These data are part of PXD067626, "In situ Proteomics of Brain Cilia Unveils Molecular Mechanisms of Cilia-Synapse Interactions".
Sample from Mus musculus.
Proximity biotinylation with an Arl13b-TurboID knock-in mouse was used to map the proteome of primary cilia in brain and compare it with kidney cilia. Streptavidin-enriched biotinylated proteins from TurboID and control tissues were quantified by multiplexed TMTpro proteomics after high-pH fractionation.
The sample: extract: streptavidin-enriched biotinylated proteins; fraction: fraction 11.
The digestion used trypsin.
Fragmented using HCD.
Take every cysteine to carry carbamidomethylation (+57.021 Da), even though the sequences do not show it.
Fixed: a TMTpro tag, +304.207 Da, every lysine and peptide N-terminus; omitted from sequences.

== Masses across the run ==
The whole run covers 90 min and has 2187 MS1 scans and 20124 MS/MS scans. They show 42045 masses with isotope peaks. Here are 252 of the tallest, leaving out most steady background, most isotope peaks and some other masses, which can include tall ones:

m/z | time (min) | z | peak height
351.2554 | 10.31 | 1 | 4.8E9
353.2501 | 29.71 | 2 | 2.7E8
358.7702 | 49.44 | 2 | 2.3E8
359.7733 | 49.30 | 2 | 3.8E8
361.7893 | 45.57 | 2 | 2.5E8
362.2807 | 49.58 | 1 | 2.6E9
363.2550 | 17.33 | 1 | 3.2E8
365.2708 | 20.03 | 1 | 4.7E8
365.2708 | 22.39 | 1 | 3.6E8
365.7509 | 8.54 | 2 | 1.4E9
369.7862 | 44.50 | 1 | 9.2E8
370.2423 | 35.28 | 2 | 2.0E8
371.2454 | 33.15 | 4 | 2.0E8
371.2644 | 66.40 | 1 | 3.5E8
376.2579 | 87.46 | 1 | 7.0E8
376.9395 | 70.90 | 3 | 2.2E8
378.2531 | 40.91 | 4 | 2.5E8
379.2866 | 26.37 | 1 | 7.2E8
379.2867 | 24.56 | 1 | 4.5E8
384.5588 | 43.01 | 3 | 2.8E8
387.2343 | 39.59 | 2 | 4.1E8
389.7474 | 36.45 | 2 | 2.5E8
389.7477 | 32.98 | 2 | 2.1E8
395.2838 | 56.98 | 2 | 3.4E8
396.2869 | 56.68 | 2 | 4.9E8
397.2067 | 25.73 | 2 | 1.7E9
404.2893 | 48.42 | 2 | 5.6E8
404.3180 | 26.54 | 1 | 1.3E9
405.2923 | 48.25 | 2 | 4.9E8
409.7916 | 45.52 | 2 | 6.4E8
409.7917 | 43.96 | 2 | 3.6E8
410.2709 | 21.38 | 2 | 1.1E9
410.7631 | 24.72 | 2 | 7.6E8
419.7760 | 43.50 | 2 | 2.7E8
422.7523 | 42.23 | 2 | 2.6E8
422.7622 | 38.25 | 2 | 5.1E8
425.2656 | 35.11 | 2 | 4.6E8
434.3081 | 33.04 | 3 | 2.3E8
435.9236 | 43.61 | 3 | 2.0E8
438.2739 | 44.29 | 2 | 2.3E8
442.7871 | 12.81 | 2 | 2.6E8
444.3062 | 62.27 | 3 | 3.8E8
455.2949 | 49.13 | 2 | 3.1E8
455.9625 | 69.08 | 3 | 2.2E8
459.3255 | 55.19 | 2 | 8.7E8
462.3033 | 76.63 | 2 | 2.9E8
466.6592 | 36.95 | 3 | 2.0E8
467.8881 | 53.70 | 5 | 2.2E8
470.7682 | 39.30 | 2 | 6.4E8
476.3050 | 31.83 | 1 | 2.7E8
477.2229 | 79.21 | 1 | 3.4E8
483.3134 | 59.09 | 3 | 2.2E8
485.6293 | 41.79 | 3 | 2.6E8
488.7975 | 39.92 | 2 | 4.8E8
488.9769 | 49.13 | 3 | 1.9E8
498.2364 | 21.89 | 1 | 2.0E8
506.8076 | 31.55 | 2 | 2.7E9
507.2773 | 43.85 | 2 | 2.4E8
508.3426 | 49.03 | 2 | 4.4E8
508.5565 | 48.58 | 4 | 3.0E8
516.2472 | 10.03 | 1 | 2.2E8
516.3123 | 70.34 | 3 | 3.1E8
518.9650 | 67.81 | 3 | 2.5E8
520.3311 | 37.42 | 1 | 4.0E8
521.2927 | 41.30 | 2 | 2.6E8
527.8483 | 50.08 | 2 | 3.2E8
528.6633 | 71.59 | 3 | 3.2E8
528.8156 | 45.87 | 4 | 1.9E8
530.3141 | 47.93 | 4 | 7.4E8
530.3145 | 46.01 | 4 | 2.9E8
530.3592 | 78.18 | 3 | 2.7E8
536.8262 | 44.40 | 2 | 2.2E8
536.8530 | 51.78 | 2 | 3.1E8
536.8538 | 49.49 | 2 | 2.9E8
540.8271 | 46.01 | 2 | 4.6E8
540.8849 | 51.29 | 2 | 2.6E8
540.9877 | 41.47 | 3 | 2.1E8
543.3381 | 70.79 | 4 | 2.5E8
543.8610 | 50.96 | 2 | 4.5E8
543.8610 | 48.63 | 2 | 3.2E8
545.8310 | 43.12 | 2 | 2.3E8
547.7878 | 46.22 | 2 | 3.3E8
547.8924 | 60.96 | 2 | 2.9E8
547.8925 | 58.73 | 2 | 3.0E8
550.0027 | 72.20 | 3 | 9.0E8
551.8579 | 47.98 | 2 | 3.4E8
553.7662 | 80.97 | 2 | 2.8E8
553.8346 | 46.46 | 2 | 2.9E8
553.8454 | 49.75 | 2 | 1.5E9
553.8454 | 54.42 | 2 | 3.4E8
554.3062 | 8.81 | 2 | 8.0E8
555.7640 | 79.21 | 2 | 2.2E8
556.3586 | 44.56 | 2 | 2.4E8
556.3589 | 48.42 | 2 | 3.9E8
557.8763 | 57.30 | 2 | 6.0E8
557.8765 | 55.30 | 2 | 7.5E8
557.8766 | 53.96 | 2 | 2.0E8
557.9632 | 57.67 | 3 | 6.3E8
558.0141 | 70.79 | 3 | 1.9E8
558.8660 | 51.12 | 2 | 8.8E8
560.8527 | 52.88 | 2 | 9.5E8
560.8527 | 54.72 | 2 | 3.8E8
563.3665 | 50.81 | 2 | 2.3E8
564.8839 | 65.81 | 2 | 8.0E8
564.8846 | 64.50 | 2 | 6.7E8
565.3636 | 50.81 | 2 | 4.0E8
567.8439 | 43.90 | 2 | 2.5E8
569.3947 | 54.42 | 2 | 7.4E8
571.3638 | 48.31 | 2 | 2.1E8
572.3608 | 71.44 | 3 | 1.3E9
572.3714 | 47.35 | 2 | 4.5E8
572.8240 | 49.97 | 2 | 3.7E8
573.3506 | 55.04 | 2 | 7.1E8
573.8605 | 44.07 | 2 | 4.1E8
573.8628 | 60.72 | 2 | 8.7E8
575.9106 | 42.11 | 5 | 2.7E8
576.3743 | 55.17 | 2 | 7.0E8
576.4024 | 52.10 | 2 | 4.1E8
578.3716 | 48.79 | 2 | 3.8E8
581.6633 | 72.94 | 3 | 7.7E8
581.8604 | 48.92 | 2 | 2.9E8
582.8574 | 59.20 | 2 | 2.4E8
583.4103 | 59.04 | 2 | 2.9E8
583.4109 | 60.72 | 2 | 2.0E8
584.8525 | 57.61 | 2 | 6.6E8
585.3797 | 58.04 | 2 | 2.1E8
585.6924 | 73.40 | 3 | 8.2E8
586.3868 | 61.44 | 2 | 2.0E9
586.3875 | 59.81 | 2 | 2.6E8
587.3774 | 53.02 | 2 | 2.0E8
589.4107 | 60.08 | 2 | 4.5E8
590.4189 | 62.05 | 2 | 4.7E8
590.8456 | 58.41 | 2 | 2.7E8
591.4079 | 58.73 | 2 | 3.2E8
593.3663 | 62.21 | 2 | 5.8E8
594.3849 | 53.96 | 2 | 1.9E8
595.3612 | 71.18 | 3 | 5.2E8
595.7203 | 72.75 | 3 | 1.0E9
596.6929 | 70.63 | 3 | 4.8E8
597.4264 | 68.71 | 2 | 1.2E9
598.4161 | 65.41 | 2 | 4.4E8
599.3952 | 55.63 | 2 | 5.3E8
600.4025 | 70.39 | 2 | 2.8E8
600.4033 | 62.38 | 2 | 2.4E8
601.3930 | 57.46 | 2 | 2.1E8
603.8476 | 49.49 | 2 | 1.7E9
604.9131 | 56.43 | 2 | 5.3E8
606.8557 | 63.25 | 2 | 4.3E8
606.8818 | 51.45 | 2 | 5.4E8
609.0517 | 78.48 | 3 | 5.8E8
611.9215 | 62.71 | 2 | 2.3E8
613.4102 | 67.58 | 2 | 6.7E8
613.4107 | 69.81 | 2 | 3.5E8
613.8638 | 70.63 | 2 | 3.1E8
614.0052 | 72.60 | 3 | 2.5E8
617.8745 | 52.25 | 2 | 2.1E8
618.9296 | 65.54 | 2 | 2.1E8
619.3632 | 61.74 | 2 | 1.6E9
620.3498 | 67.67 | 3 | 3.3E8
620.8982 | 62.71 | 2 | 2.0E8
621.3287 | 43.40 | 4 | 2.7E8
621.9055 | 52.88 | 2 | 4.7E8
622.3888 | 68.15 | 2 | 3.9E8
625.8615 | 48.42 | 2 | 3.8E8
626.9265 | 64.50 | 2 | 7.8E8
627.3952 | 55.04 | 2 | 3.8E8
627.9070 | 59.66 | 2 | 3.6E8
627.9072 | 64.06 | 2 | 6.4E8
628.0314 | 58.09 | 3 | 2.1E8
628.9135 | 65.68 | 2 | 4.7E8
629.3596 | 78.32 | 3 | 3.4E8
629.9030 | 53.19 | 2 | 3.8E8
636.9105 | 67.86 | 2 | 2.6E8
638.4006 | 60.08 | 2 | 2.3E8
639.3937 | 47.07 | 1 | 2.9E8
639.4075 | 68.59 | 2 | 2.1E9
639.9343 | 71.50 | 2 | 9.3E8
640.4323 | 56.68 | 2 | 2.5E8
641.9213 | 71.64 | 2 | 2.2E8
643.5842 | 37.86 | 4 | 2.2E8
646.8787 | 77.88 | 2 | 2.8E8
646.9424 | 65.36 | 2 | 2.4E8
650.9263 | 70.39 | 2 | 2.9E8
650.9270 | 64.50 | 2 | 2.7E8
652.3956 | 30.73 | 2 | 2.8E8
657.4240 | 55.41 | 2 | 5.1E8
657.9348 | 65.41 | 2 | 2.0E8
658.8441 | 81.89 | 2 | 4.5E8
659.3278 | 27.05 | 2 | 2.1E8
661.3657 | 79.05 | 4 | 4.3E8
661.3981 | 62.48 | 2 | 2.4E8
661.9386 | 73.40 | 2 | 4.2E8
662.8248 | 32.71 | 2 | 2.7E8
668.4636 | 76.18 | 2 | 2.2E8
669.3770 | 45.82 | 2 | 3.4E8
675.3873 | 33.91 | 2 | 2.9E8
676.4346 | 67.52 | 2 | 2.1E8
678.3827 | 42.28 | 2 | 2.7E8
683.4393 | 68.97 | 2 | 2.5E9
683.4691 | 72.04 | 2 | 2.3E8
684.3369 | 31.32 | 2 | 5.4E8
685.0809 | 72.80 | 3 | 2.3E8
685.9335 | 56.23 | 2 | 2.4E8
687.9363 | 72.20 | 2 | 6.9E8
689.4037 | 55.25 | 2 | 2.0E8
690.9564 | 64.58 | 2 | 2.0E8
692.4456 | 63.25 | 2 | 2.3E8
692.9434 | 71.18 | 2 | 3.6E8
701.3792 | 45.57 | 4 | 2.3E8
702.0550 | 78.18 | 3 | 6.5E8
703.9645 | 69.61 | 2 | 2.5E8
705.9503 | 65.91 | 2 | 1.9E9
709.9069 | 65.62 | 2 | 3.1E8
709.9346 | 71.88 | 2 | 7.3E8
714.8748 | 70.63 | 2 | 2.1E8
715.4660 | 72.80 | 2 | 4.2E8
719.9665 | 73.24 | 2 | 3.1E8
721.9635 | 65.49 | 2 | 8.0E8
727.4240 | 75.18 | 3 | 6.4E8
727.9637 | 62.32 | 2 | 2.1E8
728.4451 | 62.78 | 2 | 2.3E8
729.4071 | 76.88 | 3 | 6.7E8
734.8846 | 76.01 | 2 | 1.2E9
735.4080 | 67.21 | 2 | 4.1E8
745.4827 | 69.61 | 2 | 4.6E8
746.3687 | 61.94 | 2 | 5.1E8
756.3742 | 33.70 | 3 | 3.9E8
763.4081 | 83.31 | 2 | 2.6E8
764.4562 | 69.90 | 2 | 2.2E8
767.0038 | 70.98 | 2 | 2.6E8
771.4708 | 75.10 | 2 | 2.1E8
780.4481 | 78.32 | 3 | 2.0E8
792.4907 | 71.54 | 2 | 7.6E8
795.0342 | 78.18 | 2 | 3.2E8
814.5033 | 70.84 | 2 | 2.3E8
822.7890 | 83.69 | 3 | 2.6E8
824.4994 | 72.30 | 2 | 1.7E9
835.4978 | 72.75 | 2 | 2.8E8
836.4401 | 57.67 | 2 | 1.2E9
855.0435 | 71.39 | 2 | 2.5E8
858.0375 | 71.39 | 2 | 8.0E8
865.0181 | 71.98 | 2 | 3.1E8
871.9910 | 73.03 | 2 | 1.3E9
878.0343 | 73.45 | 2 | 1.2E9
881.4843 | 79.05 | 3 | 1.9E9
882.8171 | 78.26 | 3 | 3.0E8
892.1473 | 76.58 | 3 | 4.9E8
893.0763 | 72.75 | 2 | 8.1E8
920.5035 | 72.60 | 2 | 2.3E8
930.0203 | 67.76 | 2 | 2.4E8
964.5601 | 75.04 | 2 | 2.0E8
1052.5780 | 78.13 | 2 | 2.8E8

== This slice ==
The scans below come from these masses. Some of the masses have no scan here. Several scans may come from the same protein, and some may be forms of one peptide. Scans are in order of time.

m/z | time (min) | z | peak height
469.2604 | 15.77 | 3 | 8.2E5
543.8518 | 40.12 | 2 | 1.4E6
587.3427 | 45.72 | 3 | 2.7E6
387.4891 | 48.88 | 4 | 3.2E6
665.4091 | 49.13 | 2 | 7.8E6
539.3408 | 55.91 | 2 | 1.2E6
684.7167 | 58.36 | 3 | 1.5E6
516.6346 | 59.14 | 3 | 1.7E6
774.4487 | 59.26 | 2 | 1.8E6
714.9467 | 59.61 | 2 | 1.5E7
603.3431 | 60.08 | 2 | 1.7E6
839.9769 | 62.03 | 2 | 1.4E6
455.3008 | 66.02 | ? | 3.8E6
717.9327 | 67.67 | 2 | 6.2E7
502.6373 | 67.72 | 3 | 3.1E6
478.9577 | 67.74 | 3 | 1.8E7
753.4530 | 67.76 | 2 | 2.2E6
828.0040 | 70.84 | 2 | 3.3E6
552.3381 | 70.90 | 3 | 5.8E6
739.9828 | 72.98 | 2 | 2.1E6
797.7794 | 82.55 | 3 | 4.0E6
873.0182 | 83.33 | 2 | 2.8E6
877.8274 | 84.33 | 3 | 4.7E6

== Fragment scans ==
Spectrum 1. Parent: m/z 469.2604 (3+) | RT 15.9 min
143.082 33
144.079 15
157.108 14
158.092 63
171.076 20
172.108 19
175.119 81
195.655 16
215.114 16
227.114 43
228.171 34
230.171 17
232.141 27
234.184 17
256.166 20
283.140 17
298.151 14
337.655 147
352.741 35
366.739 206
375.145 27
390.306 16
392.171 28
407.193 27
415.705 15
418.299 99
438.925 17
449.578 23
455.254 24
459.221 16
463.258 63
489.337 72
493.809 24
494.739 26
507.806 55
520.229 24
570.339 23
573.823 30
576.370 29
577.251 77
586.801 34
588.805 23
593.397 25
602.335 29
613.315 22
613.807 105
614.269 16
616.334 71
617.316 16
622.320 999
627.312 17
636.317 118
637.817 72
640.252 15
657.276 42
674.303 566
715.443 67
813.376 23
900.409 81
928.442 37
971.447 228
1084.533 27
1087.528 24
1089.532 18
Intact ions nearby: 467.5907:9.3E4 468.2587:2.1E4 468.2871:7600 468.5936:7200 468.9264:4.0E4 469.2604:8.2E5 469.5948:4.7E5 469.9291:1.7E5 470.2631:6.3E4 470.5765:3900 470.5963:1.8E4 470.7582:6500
Peak labels:
* 175.119 = y(1)
* 232.141 = y(2)
* 392.171 = y(3)
* 520.229 = y(4)
* 577.251 = y(5)
* 674.303 = y(6)
* 337.655 = y(6)++
* 415.705 = y(7)++
* 459.221 = y(8)++
* 494.739 = y(9)++
* 418.299 = b(1)
* 489.337 = b(2)
* 576.370 = b(3)
* 366.739 = b(4)++
* 507.806 = b(7)++
* 616.334 = b(9)++
* 157.108 = y(1)-H2O
* 158.092 = y(1)-NH3
* 215.114 = y(2)-NH3
* 375.145 = y(3)-NH3
* 657.276 = y(6)-NH3
* 813.376 = y(7)-NH3
* 407.193 = y(7)-NH3++
* 900.409 = y(8)-NH3
* 971.447 = y(9)-NH3
* 715.443 = b(4)-NH3
* 390.306 = a(1)
* 463.258 = parent-H2O+++
* 283.140 = internal-PGQ
Top candidate: IASRPGQCGR (0.99)

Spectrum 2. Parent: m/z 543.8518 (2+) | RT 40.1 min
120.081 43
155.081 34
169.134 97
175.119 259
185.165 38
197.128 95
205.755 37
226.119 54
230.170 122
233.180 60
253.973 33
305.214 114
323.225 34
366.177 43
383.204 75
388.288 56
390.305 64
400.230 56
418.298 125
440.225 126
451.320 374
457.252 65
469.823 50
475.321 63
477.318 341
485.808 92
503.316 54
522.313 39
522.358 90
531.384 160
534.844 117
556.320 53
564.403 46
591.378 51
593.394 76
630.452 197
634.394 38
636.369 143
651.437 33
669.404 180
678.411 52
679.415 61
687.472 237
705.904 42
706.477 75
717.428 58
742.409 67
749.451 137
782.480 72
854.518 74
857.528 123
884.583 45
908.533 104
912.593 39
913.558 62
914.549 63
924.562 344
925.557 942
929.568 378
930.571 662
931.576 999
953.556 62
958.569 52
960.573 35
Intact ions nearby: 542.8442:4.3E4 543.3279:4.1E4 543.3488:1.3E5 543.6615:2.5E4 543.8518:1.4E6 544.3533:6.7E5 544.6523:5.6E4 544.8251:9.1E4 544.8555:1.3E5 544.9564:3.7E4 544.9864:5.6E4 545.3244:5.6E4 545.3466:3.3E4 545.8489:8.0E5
Peak labels:
* 175.119 = y(1)
* 400.230 = y(3)
* 457.252 = y(4)
* 556.320 = y(5)
* 669.404 = y(6)
* 418.298 = b(1)
* 531.384 = b(2)
* 630.452 = b(3)
* 687.472 = b(4)
* 912.593 = b(6)
* 383.204 = y(3)-NH3
* 440.225 = y(4)-NH3
* 390.305 = a(1)
* 884.583 = a(6)
* 534.844 = parent-H2O++
* 305.214 = cleaved tag
Top candidate: ILVGPQR (0.95)

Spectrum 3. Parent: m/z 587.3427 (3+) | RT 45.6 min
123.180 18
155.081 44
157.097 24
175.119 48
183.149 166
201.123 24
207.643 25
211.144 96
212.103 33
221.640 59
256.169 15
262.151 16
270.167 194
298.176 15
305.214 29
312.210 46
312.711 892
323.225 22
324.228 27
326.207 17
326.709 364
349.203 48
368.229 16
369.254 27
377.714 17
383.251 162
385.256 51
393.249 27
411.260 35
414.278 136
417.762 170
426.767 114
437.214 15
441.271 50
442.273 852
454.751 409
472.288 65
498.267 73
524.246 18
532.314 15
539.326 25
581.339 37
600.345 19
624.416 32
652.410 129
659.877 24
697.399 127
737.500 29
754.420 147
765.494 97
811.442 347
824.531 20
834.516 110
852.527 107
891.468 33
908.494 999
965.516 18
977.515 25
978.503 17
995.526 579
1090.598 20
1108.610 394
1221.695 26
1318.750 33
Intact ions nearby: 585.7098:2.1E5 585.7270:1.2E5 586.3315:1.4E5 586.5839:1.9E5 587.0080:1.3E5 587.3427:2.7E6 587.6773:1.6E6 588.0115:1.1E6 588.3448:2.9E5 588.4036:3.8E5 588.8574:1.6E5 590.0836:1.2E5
Peak labels:
* 175.119 = y(1)
* 385.256 = y(3)
* 472.288 = y(4)
* 600.345 = y(5)
* 697.399 = y(6)
* 349.203 = y(6)++
* 754.420 = y(7)
* 377.714 = y(7)++
* 811.442 = y(8)
* 908.494 = y(9)
* 454.751 = y(9)++
* 995.526 = y(10)
* 498.267 = y(10)++
* 1108.610 = y(11)
* 1221.695 = y(12)
* 1318.750 = y(13)
* 659.877 = y(13)++
* 442.273 = b(1)
* 221.640 = b(1)++
* 539.326 = b(2)
* 270.167 = b(2)++
* 652.410 = b(3)
* 326.709 = b(3)++
* 765.494 = b(4)
* 383.251 = b(4)++
* 852.527 = b(5)
* 426.767 = b(5)++
* 532.314 = b(8)++
* 368.229 = y(3)-NH3
* 891.468 = y(9)-NH3
* 977.515 = y(10)-H2O
* 978.503 = y(10)-NH3
* 1090.598 = y(11)-H2O
* 834.516 = b(5)-H2O
* 417.762 = b(5)-H2O++
* 414.278 = a(1)
* 624.416 = a(3)
* 737.500 = a(4)
* 824.531 = a(5)
* 581.339 = parent-H2O+++
* 155.081 = internal-PG
* 183.149 = internal-PL-CO
* 201.123 = internal-LS
* 211.144 = internal-PL
* 212.103 = internal-PGG
* 298.176 = internal-LSP
* 324.228 = internal-PLL
* 411.260 = internal-PLLS
* 437.214 = internal-PGGPQ
* 524.246 = internal-PGGPQS
* 305.214 = cleaved tag
Top candidate: HPLLSPGGPQSPLR (0.99)

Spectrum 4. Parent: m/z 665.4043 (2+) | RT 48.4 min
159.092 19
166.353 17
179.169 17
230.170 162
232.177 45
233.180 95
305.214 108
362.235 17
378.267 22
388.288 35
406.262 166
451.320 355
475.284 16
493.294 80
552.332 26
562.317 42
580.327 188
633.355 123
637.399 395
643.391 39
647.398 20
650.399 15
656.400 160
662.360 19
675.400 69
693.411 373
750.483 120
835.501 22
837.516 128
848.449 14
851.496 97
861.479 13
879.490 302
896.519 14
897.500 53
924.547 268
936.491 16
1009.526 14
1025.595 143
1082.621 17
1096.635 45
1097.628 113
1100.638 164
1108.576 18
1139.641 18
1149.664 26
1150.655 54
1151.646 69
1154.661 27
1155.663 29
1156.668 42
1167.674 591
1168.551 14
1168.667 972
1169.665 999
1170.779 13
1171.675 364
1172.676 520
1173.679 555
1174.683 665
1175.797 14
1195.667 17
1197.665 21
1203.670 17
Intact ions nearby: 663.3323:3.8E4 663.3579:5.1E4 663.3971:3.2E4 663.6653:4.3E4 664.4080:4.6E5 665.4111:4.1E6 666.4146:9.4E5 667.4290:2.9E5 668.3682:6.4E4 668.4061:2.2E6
Peak labels: no assignments
Top candidate: unidentified

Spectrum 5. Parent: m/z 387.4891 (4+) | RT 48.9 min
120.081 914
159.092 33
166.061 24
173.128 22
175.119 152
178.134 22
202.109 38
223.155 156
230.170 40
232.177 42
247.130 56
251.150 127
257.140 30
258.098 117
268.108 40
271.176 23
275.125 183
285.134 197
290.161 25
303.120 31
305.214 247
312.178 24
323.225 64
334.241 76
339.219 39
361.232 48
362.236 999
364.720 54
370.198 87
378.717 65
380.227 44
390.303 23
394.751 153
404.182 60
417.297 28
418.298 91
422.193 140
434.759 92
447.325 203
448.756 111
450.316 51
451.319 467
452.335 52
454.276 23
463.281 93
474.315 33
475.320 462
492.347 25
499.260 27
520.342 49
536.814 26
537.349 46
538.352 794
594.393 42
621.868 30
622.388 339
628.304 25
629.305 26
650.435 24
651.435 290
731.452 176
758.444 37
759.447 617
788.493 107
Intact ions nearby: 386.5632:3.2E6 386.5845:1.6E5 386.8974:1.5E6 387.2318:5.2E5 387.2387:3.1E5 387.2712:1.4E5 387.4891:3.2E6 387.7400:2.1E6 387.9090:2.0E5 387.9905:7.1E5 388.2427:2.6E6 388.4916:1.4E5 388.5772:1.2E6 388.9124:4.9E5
Peak labels:
* 451.319 = y(1)
* 538.352 = y(2)
* 651.435 = y(3)
* 788.493 = y(4)
* 394.751 = y(4)++
* 463.281 = y(5)++
* 536.814 = y(6)++
* 362.236 = b(1)
* 475.320 = b(2)
* 622.388 = b(3)
* 759.447 = b(4)
* 380.227 = b(4)++
* 448.756 = b(5)++
* 520.342 = y(2)-H2O
* 454.276 = y(5)-H2O++
* 334.241 = a(1)
* 447.325 = a(2)
* 594.393 = a(3)
* 731.452 = a(4)
* 223.155 = internal-HI-CO
* 247.130 = internal-HH-CO
* 251.150 = internal-HI
* 257.140 = internal-FH-CO
* 275.125 = internal-HH
* 285.134 = internal-FH
* 422.193 = internal-FHH
* 120.081 = immonium F
* 305.214 = cleaved tag
Top candidate: GLFHHISK (0.99)

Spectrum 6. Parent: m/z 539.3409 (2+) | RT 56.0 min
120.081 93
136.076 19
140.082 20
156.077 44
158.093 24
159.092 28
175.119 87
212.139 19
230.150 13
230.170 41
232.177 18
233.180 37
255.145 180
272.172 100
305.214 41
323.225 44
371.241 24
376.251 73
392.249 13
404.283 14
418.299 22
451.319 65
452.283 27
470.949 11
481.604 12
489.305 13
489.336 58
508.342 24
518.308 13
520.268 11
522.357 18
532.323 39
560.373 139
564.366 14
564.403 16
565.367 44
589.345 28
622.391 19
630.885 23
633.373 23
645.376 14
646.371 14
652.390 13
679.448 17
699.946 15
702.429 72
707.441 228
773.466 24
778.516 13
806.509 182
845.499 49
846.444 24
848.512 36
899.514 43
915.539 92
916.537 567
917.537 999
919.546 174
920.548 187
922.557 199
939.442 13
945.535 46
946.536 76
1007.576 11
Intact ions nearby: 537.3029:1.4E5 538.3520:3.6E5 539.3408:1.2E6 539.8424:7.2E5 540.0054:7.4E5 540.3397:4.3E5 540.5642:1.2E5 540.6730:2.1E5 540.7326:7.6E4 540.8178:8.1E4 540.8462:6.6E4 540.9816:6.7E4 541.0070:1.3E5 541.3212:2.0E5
Peak labels:
* 175.119 = y(1)
* 272.172 = y(2)
* 518.308 = y(4)
* 589.345 = y(5)
* 702.429 = y(6)
* 376.251 = b(1)
* 489.336 = b(2)
* 560.373 = b(3)
* 806.509 = b(5)
* 158.093 = y(1)-NH3
* 255.145 = y(2)-NH3
* 778.516 = a(5)
* 120.081 = immonium F
* 305.214 = cleaved tag
Top candidate: AIAVFPR (0.60); or AIAFVPR (0.30)
The peaks leave doubt about the order of one residue pair.

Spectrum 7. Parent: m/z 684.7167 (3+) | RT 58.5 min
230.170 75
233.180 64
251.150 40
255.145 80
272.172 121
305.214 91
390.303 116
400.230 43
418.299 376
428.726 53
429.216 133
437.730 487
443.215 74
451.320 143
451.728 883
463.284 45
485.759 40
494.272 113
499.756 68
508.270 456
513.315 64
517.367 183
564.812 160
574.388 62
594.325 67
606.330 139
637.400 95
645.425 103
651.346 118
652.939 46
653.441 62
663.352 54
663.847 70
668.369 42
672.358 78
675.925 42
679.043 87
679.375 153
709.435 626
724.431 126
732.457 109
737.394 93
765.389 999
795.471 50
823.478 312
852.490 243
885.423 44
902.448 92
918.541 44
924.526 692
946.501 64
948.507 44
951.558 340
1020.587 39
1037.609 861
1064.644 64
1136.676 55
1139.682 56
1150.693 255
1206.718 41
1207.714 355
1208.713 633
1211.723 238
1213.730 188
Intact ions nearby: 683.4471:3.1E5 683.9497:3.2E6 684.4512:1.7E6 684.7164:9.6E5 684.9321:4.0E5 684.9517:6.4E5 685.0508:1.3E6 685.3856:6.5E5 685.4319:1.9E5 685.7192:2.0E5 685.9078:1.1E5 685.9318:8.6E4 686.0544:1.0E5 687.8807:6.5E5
Peak labels:
* 272.172 = y(2)
* 400.230 = y(3)
* 513.315 = y(4)
* 709.435 = y(6)
* 823.478 = y(7)
* 924.526 = y(8)
* 1037.609 = y(9)
* 1150.693 = y(10)
* 463.284 = b(2)
* 594.325 = b(3)
* 651.346 = b(4)
* 765.389 = b(5)
* 902.448 = b(6)
* 451.728 = b(6)++
* 508.270 = b(7)++
* 564.812 = b(8)++
* 672.358 = b(10)++
* 255.145 = y(2)-NH3
* 1020.587 = y(9)-NH3
* 885.423 = b(6)-NH3
* 443.215 = b(6)-NH3++
* 499.756 = b(7)-NH3++
* 606.330 = b(9)-H2O++
* 663.352 = b(10)-H2O++
* 663.847 = b(10)-NH3++
* 737.394 = a(5)
* 679.043 = parent-NH3+++
* 251.150 = internal-HL
* 305.214 = cleaved tag
* 679.375 = parent-NH3+++ isotope
Top candidate: GTMGNHLLTNPVLQPR (0.99)

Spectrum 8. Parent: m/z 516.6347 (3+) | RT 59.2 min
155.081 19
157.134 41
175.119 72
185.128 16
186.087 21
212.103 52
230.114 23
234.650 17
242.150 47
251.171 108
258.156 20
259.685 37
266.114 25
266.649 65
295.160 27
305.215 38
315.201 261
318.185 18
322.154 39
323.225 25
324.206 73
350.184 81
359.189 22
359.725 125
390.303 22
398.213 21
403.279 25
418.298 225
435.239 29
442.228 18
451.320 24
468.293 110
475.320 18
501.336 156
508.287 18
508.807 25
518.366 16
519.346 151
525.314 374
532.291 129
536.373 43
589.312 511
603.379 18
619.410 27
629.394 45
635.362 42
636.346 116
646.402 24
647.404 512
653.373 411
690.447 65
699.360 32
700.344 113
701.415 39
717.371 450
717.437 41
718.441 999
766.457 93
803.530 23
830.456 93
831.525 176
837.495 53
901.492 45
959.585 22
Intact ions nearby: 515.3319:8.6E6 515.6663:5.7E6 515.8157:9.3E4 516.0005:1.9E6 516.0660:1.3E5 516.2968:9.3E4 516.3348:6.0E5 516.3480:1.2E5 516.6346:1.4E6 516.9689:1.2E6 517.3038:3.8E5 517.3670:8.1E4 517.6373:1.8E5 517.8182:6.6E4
Peak labels:
* 175.119 = y(1)
* 322.154 = y(2)
* 435.239 = y(3)
* 532.291 = y(4)
* 266.649 = y(4)++
* 589.312 = y(5)
* 295.160 = y(5)++
* 717.371 = y(6)
* 359.189 = y(6)++
* 830.456 = y(7)
* 901.492 = y(8)
* 418.298 = b(1)
* 519.346 = b(2)
* 647.404 = b(3)
* 718.441 = b(4)
* 831.525 = b(5)
* 959.585 = b(6)
* 258.156 = y(2)-CH4SO
* 468.293 = y(4)-CH4SO
* 234.650 = y(4)-CH4SO++
* 525.314 = y(5)-CH4SO
* 653.373 = y(6)-CH4SO
* 700.344 = y(6)-NH3
* 766.457 = y(7)-CH4SO
* 837.495 = y(8)-CH4SO
* 501.336 = b(2)-H2O
* 629.394 = b(3)-H2O
* 701.415 = b(4)-NH3
* 390.303 = a(1)
* 619.410 = a(3)
* 690.447 = a(4)
* 803.530 = a(5)
* 155.081 = internal-GP
* 157.134 = internal-AL-CO
* 185.128 = internal-AL
* 186.087 = internal-QG
* 212.103 = internal-TQ-H2O
* 230.114 = internal-TQ
* 242.150 = internal-LQ
* 305.215 = cleaved tag
Top candidate: LTQALQGPLM[+15.9949]R (0.99)

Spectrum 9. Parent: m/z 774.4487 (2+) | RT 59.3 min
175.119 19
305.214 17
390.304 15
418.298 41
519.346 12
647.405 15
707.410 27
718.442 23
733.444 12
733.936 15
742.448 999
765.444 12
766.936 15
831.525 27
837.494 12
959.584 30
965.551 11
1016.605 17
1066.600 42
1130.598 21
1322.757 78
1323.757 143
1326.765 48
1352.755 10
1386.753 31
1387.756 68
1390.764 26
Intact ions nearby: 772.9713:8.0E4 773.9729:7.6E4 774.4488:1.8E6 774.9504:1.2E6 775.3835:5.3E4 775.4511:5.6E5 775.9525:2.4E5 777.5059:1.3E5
Same neutral mass as scan 8, at another charge and at about the same time. The peaks in common include that scan's b(1), b(2), b(3), b(4), b(5), b(6) and y(1).
Peak labels:
* 175.119 = y(1)
* 1130.598 = y(10)
* 418.298 = b(1)
* 519.346 = b(2)
* 647.405 = b(3)
* 718.442 = b(4)
* 831.525 = b(5)
* 959.584 = b(6)
* 1016.605 = b(7)
* 837.494 = y(8)-CH4SO
* 965.551 = y(9)-CH4SO
* 1066.600 = y(10)-CH4SO
* 390.304 = a(1)
* 742.448 = parent-CH4SO++
* 765.444 = parent-H2O++
* 305.214 = cleaved tag
Top candidate: LTQALQGPLM[+15.9949]R (0.90)

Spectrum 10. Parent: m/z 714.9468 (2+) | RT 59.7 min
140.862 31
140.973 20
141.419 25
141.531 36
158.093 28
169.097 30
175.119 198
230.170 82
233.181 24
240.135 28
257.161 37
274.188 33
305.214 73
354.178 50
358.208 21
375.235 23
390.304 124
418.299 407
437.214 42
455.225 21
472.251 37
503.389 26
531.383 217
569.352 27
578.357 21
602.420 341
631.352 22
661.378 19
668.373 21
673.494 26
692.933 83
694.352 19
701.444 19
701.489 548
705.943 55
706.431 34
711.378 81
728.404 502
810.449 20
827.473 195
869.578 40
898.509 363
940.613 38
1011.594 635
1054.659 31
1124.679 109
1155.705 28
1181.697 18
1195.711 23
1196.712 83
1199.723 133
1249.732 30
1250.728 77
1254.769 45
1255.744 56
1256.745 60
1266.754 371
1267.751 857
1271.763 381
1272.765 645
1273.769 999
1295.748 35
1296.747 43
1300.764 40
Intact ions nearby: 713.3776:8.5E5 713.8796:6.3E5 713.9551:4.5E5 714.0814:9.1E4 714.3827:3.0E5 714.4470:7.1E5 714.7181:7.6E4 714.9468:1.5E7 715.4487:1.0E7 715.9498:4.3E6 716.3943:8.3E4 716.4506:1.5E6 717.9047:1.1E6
Peak labels:
* 175.119 = y(1)
* 274.188 = y(2)
* 375.235 = y(3)
* 631.352 = y(6)
* 728.404 = y(7)
* 827.473 = y(8)
* 898.509 = y(9)
* 1011.594 = y(10)
* 418.299 = b(1)
* 531.383 = b(2)
* 602.420 = b(3)
* 701.489 = b(4)
* 869.578 = b(6)
* 940.613 = b(7)
* 1054.659 = b(8)
* 1155.705 = b(9)
* 1254.769 = b(10)
* 158.093 = y(1)-NH3
* 257.161 = y(2)-NH3
* 358.208 = y(3)-NH3
* 472.251 = y(4)-NH3
* 711.378 = y(7)-NH3
* 810.449 = y(8)-NH3
* 390.304 = a(1)
* 503.389 = a(2)
* 673.494 = a(4)
* 705.943 = parent-H2O++
* 706.431 = parent-NH3++
* 169.097 = internal-PA
* 240.135 = internal-PAA
* 354.178 = internal-PAAN
* 455.225 = internal-PAANT
* 305.214 = cleaved tag
Top candidate: LLAVPAANTVR (0.99)

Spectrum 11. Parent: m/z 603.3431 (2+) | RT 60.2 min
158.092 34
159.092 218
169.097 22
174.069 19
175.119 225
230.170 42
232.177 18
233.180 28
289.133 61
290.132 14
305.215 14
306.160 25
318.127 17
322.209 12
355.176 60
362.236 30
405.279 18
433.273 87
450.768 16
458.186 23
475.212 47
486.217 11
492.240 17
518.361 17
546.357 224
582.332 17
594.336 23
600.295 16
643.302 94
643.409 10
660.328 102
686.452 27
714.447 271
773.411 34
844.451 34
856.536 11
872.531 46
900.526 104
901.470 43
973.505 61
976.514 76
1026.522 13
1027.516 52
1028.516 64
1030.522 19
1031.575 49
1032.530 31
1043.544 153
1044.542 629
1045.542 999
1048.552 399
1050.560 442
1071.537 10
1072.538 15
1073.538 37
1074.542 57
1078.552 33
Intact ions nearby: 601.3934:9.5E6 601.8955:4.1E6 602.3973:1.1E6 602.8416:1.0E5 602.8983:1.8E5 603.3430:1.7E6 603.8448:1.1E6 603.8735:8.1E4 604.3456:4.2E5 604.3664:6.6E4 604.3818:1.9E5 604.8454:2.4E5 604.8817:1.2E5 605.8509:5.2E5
Peak labels:
* 175.119 = y(1)
* 306.160 = y(2)
* 492.240 = y(3)
* 660.328 = y(5)
* 773.411 = y(6)
* 844.451 = y(7)
* 362.236 = b(1)
* 433.273 = b(2)
* 546.357 = b(3)
* 643.409 = b(4)
* 714.447 = b(5)
* 900.526 = b(6)
* 1031.575 = b(7)
* 158.092 = y(1)-NH3
* 289.133 = y(2)-NH3
* 475.212 = y(3)-NH3
* 643.302 = y(5)-NH3
* 405.279 = a(2)
* 518.361 = a(3)
* 686.452 = a(5)
* 872.531 = a(6)
* 594.336 = parent-H2O++
* 355.176 = internal-PAW
* 486.217 = internal-PAWM
* 159.092 = immonium W
* 305.215 = cleaved tag
Top candidate: GALPAWMR (0.99)

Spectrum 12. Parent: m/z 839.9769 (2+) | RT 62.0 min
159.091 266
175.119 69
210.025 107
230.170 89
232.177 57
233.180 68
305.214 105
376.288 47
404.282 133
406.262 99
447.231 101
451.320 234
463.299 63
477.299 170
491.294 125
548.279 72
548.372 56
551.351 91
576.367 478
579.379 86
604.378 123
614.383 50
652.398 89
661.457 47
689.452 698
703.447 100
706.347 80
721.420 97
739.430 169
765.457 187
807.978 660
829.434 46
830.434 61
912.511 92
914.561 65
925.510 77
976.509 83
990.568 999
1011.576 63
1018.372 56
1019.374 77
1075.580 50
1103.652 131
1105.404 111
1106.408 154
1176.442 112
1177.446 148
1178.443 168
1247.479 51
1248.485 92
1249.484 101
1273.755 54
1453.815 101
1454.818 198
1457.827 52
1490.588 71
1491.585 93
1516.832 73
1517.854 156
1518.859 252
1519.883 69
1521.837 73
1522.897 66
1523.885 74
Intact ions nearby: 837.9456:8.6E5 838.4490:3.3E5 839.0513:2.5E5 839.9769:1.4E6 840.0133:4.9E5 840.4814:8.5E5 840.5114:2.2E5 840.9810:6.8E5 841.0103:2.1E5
Peak labels:
* 451.320 = y(1)
* 614.383 = y(2)
* 976.509 = y(5)
* 1075.580 = y(6)
* 491.294 = b(1)
* 604.378 = b(2)
* 703.447 = b(3)
* 912.511 = y(5)-CH4SO
* 1011.576 = y(6)-CH4SO
* 463.299 = a(1)
* 807.978 = parent-CH4SO++
* 159.091 = immonium W
* 305.214 = cleaved tag
Top candidate: WIVSQM[+15.9949]YK (0.90)

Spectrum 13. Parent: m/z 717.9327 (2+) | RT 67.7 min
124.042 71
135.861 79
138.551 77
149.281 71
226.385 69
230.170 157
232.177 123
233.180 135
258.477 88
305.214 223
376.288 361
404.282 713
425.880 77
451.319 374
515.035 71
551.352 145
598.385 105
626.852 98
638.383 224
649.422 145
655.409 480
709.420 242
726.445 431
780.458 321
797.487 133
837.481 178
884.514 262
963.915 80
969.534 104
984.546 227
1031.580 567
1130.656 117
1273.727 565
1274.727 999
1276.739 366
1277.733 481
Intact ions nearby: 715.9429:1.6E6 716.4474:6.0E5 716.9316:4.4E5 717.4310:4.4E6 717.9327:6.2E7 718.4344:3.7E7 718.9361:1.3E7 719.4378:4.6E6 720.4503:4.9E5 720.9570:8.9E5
Peak labels:
* 451.319 = y(1)
* 598.385 = y(2)
* 655.409 = y(3)
* 726.445 = y(4)
* 797.487 = y(5)
* 884.514 = y(6)
* 1031.580 = y(7)
* 404.282 = b(1)
* 551.352 = b(2)
* 638.383 = b(3)
* 709.420 = b(4)
* 780.458 = b(5)
* 837.481 = b(6)
* 984.546 = b(7)
* 376.288 = a(1)
* 305.214 = cleaved tag
Top candidate: VFSAAGFK (0.99)

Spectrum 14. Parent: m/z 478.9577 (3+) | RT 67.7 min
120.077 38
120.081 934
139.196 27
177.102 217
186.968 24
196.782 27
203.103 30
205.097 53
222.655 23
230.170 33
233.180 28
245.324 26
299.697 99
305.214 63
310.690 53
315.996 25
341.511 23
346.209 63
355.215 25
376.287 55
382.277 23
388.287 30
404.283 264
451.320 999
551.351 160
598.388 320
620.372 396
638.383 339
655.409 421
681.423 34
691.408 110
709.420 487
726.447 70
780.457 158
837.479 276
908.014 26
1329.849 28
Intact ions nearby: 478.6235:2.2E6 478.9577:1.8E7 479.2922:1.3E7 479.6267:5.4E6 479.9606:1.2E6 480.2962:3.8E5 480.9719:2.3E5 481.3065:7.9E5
Same neutral mass as scan 13, at another charge and at about the same time. Shared peaks include scan 13's b(3), b(4), b(5), b(6), y(1), y(2), y(3) and y(4).
Peak labels:
* 451.320 = y(1)
* 598.388 = y(2)
* 299.697 = y(2)++
* 655.409 = y(3)
* 726.447 = y(4)
* 404.283 = b(1)
* 551.351 = b(2)
* 638.383 = b(3)
* 709.420 = b(4)
* 780.457 = b(5)
* 837.479 = b(6)
* 355.215 = y(4)-NH3++
* 620.372 = b(3)-H2O
* 691.408 = b(4)-H2O
* 376.287 = a(1)
* 681.423 = a(4)
* 177.102 = internal-GF-CO
* 205.097 = internal-GF
* 120.081 = immonium F
* 305.214 = cleaved tag
Top candidate: VFSAAGFK (0.99)

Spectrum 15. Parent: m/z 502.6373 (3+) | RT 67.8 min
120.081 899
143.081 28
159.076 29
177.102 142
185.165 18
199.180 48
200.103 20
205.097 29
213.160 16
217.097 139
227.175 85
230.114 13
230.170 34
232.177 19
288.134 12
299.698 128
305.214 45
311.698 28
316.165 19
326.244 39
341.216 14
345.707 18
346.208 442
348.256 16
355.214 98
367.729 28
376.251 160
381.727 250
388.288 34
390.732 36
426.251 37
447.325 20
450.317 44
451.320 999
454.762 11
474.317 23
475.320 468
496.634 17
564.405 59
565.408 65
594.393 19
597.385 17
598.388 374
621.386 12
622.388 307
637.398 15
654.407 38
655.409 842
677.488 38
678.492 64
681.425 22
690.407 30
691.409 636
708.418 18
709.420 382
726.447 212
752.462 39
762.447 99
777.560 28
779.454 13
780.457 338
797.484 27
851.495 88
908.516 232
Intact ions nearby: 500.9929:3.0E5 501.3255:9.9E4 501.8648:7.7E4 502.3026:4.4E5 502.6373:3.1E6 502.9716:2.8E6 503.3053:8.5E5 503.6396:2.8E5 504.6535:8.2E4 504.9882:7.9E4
Against scan 14, this peptide measures about 71.04 Da heavier. Recurring here: scan 14's y(1), y(2), y(2)++, y(3) and y(4). Shifted by that mass: that scan's b(1) to 475.320 (b(2) here), b(2) to 622.388 (b(3) here), b(3) to 709.420 (b(4) here), b(4) to 780.457 (b(5) here), b(5) to 851.495 (b(6) here).
Peak labels:
* 451.320 = y(1)
* 598.388 = y(2)
* 299.698 = y(2)++
* 655.409 = y(3)
* 726.447 = y(4)
* 797.484 = y(5)
* 376.251 = b(1)
* 475.320 = b(2)
* 622.388 = b(3)
* 709.420 = b(4)
* 780.457 = b(5)
* 851.495 = b(6)
* 908.516 = b(7)
* 637.398 = y(3)-H2O
* 355.214 = y(4)-NH3++
* 390.732 = y(5)-NH3++
* 691.409 = b(4)-H2O
* 762.447 = b(5)-H2O
* 348.256 = a(1)
* 447.325 = a(2)
* 594.393 = a(3)
* 681.425 = a(4)
* 752.462 = a(5)
* 496.634 = parent-H2O+++
* 143.081 = internal-AA
* 159.076 = internal-SA
* 177.102 = internal-GF-CO
* 200.103 = internal-AAG
* 205.097 = internal-GF
* 230.114 = internal-SAA
* 120.081 = immonium F
* 305.214 = cleaved tag
Top candidate: AVFSAAGFK (0.99)

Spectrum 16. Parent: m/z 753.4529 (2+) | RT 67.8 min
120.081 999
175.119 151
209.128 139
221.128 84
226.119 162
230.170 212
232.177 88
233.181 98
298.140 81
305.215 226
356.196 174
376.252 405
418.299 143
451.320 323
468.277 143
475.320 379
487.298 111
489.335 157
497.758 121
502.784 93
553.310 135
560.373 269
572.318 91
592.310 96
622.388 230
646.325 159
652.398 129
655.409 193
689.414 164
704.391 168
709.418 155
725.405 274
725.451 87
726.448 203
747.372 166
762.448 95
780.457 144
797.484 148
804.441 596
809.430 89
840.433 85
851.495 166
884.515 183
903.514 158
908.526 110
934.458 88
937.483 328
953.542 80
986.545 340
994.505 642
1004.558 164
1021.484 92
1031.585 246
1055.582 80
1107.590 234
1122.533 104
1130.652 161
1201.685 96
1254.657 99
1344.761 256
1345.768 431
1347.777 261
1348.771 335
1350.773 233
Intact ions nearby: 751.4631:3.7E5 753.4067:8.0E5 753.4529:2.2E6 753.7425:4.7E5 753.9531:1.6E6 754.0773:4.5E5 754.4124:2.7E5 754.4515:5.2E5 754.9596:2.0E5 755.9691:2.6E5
The same neutral mass as scan 15, at another charge and at about the same time. Shared peaks include scan 15's b(3), b(4), b(5), b(6), y(1), y(3), y(4) and y(5).
Peak labels:
* 451.320 = y(1)
* 655.409 = y(3)
* 726.448 = y(4)
* 797.484 = y(5)
* 884.515 = y(6)
* 1031.585 = y(7)
* 1130.652 = y(8)
* 376.252 = b(1)
* 475.320 = b(2)
* 622.388 = b(3)
* 709.418 = b(4)
* 780.457 = b(5)
* 851.495 = b(6)
* 1055.582 = b(8)
* 762.448 = b(5)-H2O
* 120.081 = immonium F
* 305.215 = cleaved tag
Top candidate: AVFSAAGFK (0.99)

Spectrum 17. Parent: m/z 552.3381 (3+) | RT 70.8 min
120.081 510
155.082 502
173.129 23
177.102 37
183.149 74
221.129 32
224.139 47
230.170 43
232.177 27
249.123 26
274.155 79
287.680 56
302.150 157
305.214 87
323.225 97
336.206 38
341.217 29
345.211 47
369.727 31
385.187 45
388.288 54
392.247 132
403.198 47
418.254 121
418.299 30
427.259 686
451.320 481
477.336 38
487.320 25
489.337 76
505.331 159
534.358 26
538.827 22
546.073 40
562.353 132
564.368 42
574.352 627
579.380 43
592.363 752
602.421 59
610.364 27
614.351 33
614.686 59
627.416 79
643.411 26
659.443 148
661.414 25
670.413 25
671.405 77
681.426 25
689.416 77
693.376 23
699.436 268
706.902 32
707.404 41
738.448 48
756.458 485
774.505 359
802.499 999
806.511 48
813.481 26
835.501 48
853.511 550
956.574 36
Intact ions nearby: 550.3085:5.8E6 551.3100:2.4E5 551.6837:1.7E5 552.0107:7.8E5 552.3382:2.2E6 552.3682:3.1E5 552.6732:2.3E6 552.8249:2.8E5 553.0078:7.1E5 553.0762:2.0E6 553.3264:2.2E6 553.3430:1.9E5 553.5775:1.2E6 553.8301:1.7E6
Peak labels:
* 451.320 = y(1)
* 699.436 = y(3)
* 756.458 = y(4)
* 853.511 = y(5)
* 427.259 = y(5)++
* 392.247 = b(1)
* 505.331 = b(2)
* 592.363 = b(3)
* 689.416 = b(4)
* 802.499 = b(5)
* 956.574 = b(7)
* 534.358 = y(2)-H2O
* 681.426 = y(3)-H2O
* 341.217 = y(3)-H2O++
* 738.448 = y(4)-H2O
* 369.727 = y(4)-H2O++
* 835.501 = y(5)-H2O
* 418.254 = y(5)-H2O++
* 487.320 = b(2)-H2O
* 574.352 = b(3)-H2O
* 671.405 = b(4)-H2O
* 477.336 = a(2)
* 564.368 = a(3)
* 774.505 = a(5)
* 155.082 = internal-PG
* 221.129 = internal-FT-CO
* 249.123 = internal-FT
* 302.150 = internal-PGF
* 403.198 = internal-PGFT
* 120.081 = immonium F
* 305.214 = cleaved tag
Top candidate: SLSPIPGFTK (0.99)

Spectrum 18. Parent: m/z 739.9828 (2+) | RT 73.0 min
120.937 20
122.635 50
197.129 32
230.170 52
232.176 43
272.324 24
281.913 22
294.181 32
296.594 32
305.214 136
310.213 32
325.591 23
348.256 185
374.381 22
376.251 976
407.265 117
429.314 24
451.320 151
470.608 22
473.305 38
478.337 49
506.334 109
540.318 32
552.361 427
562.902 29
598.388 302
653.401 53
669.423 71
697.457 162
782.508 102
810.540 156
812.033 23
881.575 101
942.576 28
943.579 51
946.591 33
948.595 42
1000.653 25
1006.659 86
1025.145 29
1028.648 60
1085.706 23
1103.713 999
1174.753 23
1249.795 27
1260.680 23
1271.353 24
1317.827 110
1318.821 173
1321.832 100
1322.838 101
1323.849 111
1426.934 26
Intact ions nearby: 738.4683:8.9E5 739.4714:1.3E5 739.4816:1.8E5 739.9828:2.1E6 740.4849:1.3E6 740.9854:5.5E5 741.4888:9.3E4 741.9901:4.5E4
Peak labels:
* 451.320 = y(1)
* 598.388 = y(2)
* 697.457 = y(3)
* 810.540 = y(4)
* 1006.659 = y(6)
* 1103.713 = y(7)
* 552.361 = y(7)++
* 376.251 = b(1)
* 473.305 = b(2)
* 669.423 = b(4)
* 782.508 = b(5)
* 881.575 = b(6)
* 1028.648 = b(7)
* 348.256 = a(1)
* 1000.653 = a(7)
* 197.129 = internal-PV
* 294.181 = internal-PPV
* 310.213 = internal-PVL
* 407.265 = internal-PPVL
* 506.334 = internal-PPVLV
* 653.401 = internal-PPVLVF
* 305.214 = cleaved tag
Top candidate: APPVLVFK (0.99)

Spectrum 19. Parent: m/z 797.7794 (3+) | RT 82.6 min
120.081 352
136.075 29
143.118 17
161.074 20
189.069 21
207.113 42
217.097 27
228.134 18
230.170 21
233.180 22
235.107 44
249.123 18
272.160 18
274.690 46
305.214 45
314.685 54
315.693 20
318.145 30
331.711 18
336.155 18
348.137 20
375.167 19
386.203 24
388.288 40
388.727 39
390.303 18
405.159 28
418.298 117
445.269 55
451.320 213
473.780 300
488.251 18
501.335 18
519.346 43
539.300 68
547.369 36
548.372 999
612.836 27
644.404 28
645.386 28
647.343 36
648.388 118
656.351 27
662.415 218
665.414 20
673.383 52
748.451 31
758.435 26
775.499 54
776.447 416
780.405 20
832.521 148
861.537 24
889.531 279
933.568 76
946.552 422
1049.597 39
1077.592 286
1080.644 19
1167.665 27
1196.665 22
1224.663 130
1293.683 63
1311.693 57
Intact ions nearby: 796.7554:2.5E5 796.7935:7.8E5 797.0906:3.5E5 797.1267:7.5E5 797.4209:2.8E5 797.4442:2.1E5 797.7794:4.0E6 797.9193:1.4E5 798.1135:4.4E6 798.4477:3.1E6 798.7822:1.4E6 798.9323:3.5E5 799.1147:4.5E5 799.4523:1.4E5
Peak labels:
* 451.320 = y(1)
* 548.372 = y(2)
* 274.690 = y(2)++
* 662.415 = y(3)
* 331.711 = y(3)++
* 775.499 = y(4)
* 832.521 = y(5)
* 933.568 = y(6)
* 1080.644 = y(7)
* 1167.665 = y(8)
* 418.298 = b(1)
* 519.346 = b(2)
* 648.388 = b(3)
* 776.447 = b(4)
* 889.531 = b(5)
* 946.552 = b(6)
* 1077.592 = b(7)
* 1224.663 = b(8)
* 1311.693 = b(9)
* 644.404 = y(3)-H2O
* 645.386 = y(3)-NH3
* 501.335 = b(2)-H2O
* 758.435 = b(4)-H2O
* 1293.683 = b(9)-H2O
* 390.303 = a(1)
* 748.451 = a(4)
* 861.537 = a(5)
* 1049.597 = a(7)
* 1196.665 = a(8)
* 161.074 = internal-GM-CO
* 189.069 = internal-GM
* 207.113 = internal-FS-CO
* 217.097 = internal-FS-H2O
* 228.134 = internal-LN
* 235.107 = internal-FS
* 249.123 = internal-FT
* 272.160 = internal-TGL
* 318.145 = internal-SFT-H2O
* 336.155 = internal-SFT
* 386.203 = internal-TGLN
* 120.081 = immonium F
* 305.214 = cleaved tag
Top candidate: ITEQIGMFSFTGLNPK (0.99)

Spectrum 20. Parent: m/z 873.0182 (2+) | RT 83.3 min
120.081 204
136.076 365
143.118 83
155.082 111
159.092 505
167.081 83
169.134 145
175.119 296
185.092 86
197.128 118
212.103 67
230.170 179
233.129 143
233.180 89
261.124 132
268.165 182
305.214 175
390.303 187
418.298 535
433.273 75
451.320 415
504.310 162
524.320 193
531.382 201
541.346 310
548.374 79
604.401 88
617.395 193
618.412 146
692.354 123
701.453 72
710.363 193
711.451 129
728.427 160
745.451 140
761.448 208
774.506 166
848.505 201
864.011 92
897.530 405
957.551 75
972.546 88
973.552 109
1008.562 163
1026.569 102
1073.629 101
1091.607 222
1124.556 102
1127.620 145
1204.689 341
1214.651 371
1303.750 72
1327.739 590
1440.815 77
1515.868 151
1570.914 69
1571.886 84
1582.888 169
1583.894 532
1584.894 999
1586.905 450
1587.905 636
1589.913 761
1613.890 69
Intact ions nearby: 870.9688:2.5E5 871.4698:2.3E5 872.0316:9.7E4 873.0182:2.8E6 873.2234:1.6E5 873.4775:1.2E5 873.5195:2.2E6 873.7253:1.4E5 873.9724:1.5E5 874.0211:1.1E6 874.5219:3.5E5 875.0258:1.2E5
Peak labels:
* 175.119 = y(1)
* 541.346 = y(5)
* 711.451 = y(7)
* 897.530 = y(8)
* 1026.569 = y(9)
* 1127.620 = y(10)
* 1214.651 = y(11)
* 1327.739 = y(12)
* 418.298 = b(1)
* 531.382 = b(2)
* 618.412 = b(3)
* 848.505 = b(5)
* 1091.607 = b(7)
* 1204.689 = b(8)
* 1570.914 = b(12)
* 524.320 = y(5)-NH3
* 1008.562 = y(9)-H2O
* 701.453 = b(4)-H2O
* 390.303 = a(1)
* 864.011 = parent-H2O++
* 268.165 = internal-GLP
* 159.092 = immonium W
* 305.214 = cleaved tag
Top candidate: LLSTEWGLPGLVR (0.99)

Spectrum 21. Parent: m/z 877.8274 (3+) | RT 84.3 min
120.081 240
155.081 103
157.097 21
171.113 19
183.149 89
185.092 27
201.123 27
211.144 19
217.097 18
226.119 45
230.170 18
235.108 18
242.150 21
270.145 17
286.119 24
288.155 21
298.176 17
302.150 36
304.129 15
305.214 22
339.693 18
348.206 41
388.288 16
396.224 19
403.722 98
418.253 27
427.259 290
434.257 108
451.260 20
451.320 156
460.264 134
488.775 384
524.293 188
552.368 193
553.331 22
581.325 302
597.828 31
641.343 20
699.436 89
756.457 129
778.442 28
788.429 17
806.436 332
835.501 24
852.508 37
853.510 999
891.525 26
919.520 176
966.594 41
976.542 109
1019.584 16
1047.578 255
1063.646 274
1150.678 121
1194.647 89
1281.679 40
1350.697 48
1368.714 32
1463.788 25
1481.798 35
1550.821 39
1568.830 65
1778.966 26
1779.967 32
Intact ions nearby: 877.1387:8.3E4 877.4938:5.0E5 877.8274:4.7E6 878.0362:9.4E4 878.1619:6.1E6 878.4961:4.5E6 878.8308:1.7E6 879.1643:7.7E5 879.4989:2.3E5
Relative to scan 17, the neutral mass is about 976.47 Da heavier. Shared peaks include scan 17's y(1), y(3), y(4), y(5) and y(5)++. Shifted by that mass: that scan's b(1) to 1368.714 (b(10) here), b(2) to 1481.798 (b(11) here), b(3) to 1568.830 (b(12) here), b(5) to 1778.966 (b(14) here).
Peak labels:
* 451.320 = y(1)
* 552.368 = y(2)
* 699.436 = y(3)
* 756.457 = y(4)
* 853.510 = y(5)
* 427.259 = y(5)++
* 966.594 = y(6)
* 1063.646 = y(7)
* 1150.678 = y(8)
* 434.257 = b(1)
* 581.325 = b(2)
* 806.436 = b(4)
* 919.520 = b(5)
* 976.542 = b(6)
* 1047.578 = b(7)
* 1194.647 = b(8)
* 1281.679 = b(9)
* 1368.714 = b(10)
* 1481.798 = b(11)
* 1568.830 = b(12)
* 1778.966 = b(14)
* 835.501 = y(5)-H2O
* 418.253 = y(5)-H2O++
* 788.429 = b(4)-H2O
* 1350.697 = b(10)-H2O
* 1463.788 = b(11)-H2O
* 1550.821 = b(12)-H2O
* 553.331 = a(2)
* 778.442 = a(4)
* 891.525 = a(5)
* 1019.584 = a(7)
* 155.081 = internal-PG
* 157.097 = internal-SP-CO
* 171.113 = internal-LG
* 183.149 = internal-PI-CO
* 185.092 = internal-SP
* 201.123 = internal-SL
* 211.144 = internal-PI
* 217.097 = internal-FS-H2O
* 226.119 = internal-PQ
* 235.108 = internal-FS
* 242.150 = internal-QL
* 270.145 = internal-SSL-H2O
* 288.155 = internal-SSL
* 298.176 = internal-LSP
* 302.150 = internal-PGF
* 396.224 = internal-PQLG
* 120.081 = immonium F
* 305.214 = cleaved tag
* 1779.967 = b(14) isotope
Top candidate: EFPQLGAFSSLSPIPGFTK (0.99)

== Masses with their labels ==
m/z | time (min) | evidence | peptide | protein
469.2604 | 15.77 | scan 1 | IASRPGQCGR | Rps8
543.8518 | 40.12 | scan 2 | ILVGPQR | Fgfr3
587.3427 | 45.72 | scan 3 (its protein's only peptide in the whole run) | HPLLSPGGPQSPLR | Camsap3 (rests on one peptide)
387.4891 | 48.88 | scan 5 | GLFHHISK | Mlycd
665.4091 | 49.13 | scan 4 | unknown | -
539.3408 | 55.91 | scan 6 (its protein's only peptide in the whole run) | AIAVFPR (uncertain) | Lrp4, if the peptide is right (rests on one peptide)
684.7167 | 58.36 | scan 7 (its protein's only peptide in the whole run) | GTMGNHLLTNPVLQPR | Adgrl1 (rests on one peptide)
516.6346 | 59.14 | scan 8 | LTQALQGPLM[+15.9949]R | Mlycd
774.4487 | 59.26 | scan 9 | LTQALQGPLM[+15.9949]R | Mlycd
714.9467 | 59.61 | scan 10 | LLAVPAANTVR | Fgfr3
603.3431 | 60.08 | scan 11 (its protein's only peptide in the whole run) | GALPAWMR | Tmem229a (rests on one peptide)
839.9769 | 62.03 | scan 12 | WIVSQM[+15.9949]YK | Gapvd1
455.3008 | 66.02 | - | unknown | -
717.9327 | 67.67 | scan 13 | VFSAAGFK | Got1
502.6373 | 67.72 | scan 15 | AVFSAAGFK | Got1
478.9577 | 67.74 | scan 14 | VFSAAGFK | Got1
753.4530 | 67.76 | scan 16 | AVFSAAGFK | Got1
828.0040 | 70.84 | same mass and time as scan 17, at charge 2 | SLSPIPGFTK | Mlycd
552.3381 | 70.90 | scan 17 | SLSPIPGFTK | Mlycd
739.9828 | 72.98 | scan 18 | APPVLVFK | Got1
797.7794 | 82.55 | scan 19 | ITEQIGMFSFTGLNPK | Got1
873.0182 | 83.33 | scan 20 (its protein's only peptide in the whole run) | LLSTEWGLPGLVR | Prelid3a (rests on one peptide)
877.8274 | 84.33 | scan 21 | EFPQLGAFSSLSPIPGFTK | Mlycd

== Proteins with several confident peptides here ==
- Scans 2 and 10: 2 peptides of Fibroblast growth factor receptor 3 (Fgfr3, Q61851). These scans cover residues 85-91 and 157-167 of its 801 residues.
- Scans 5, 8, 9, 17 and 21: 4 peptides of Malonyl-CoA decarboxylase, mitochondrial (Mlycd, Q99J39). These scans cover residues 138-145, 317-335 and 389-399 of its 492 residues.
- Scans 13, 14, 15, 16, 18 and 19: 4 peptides of Aspartate aminotransferase, cytoplasmic (Got1, P05201). These scans cover residues 13-20, 146-154 and 354-369 of its 413 residues.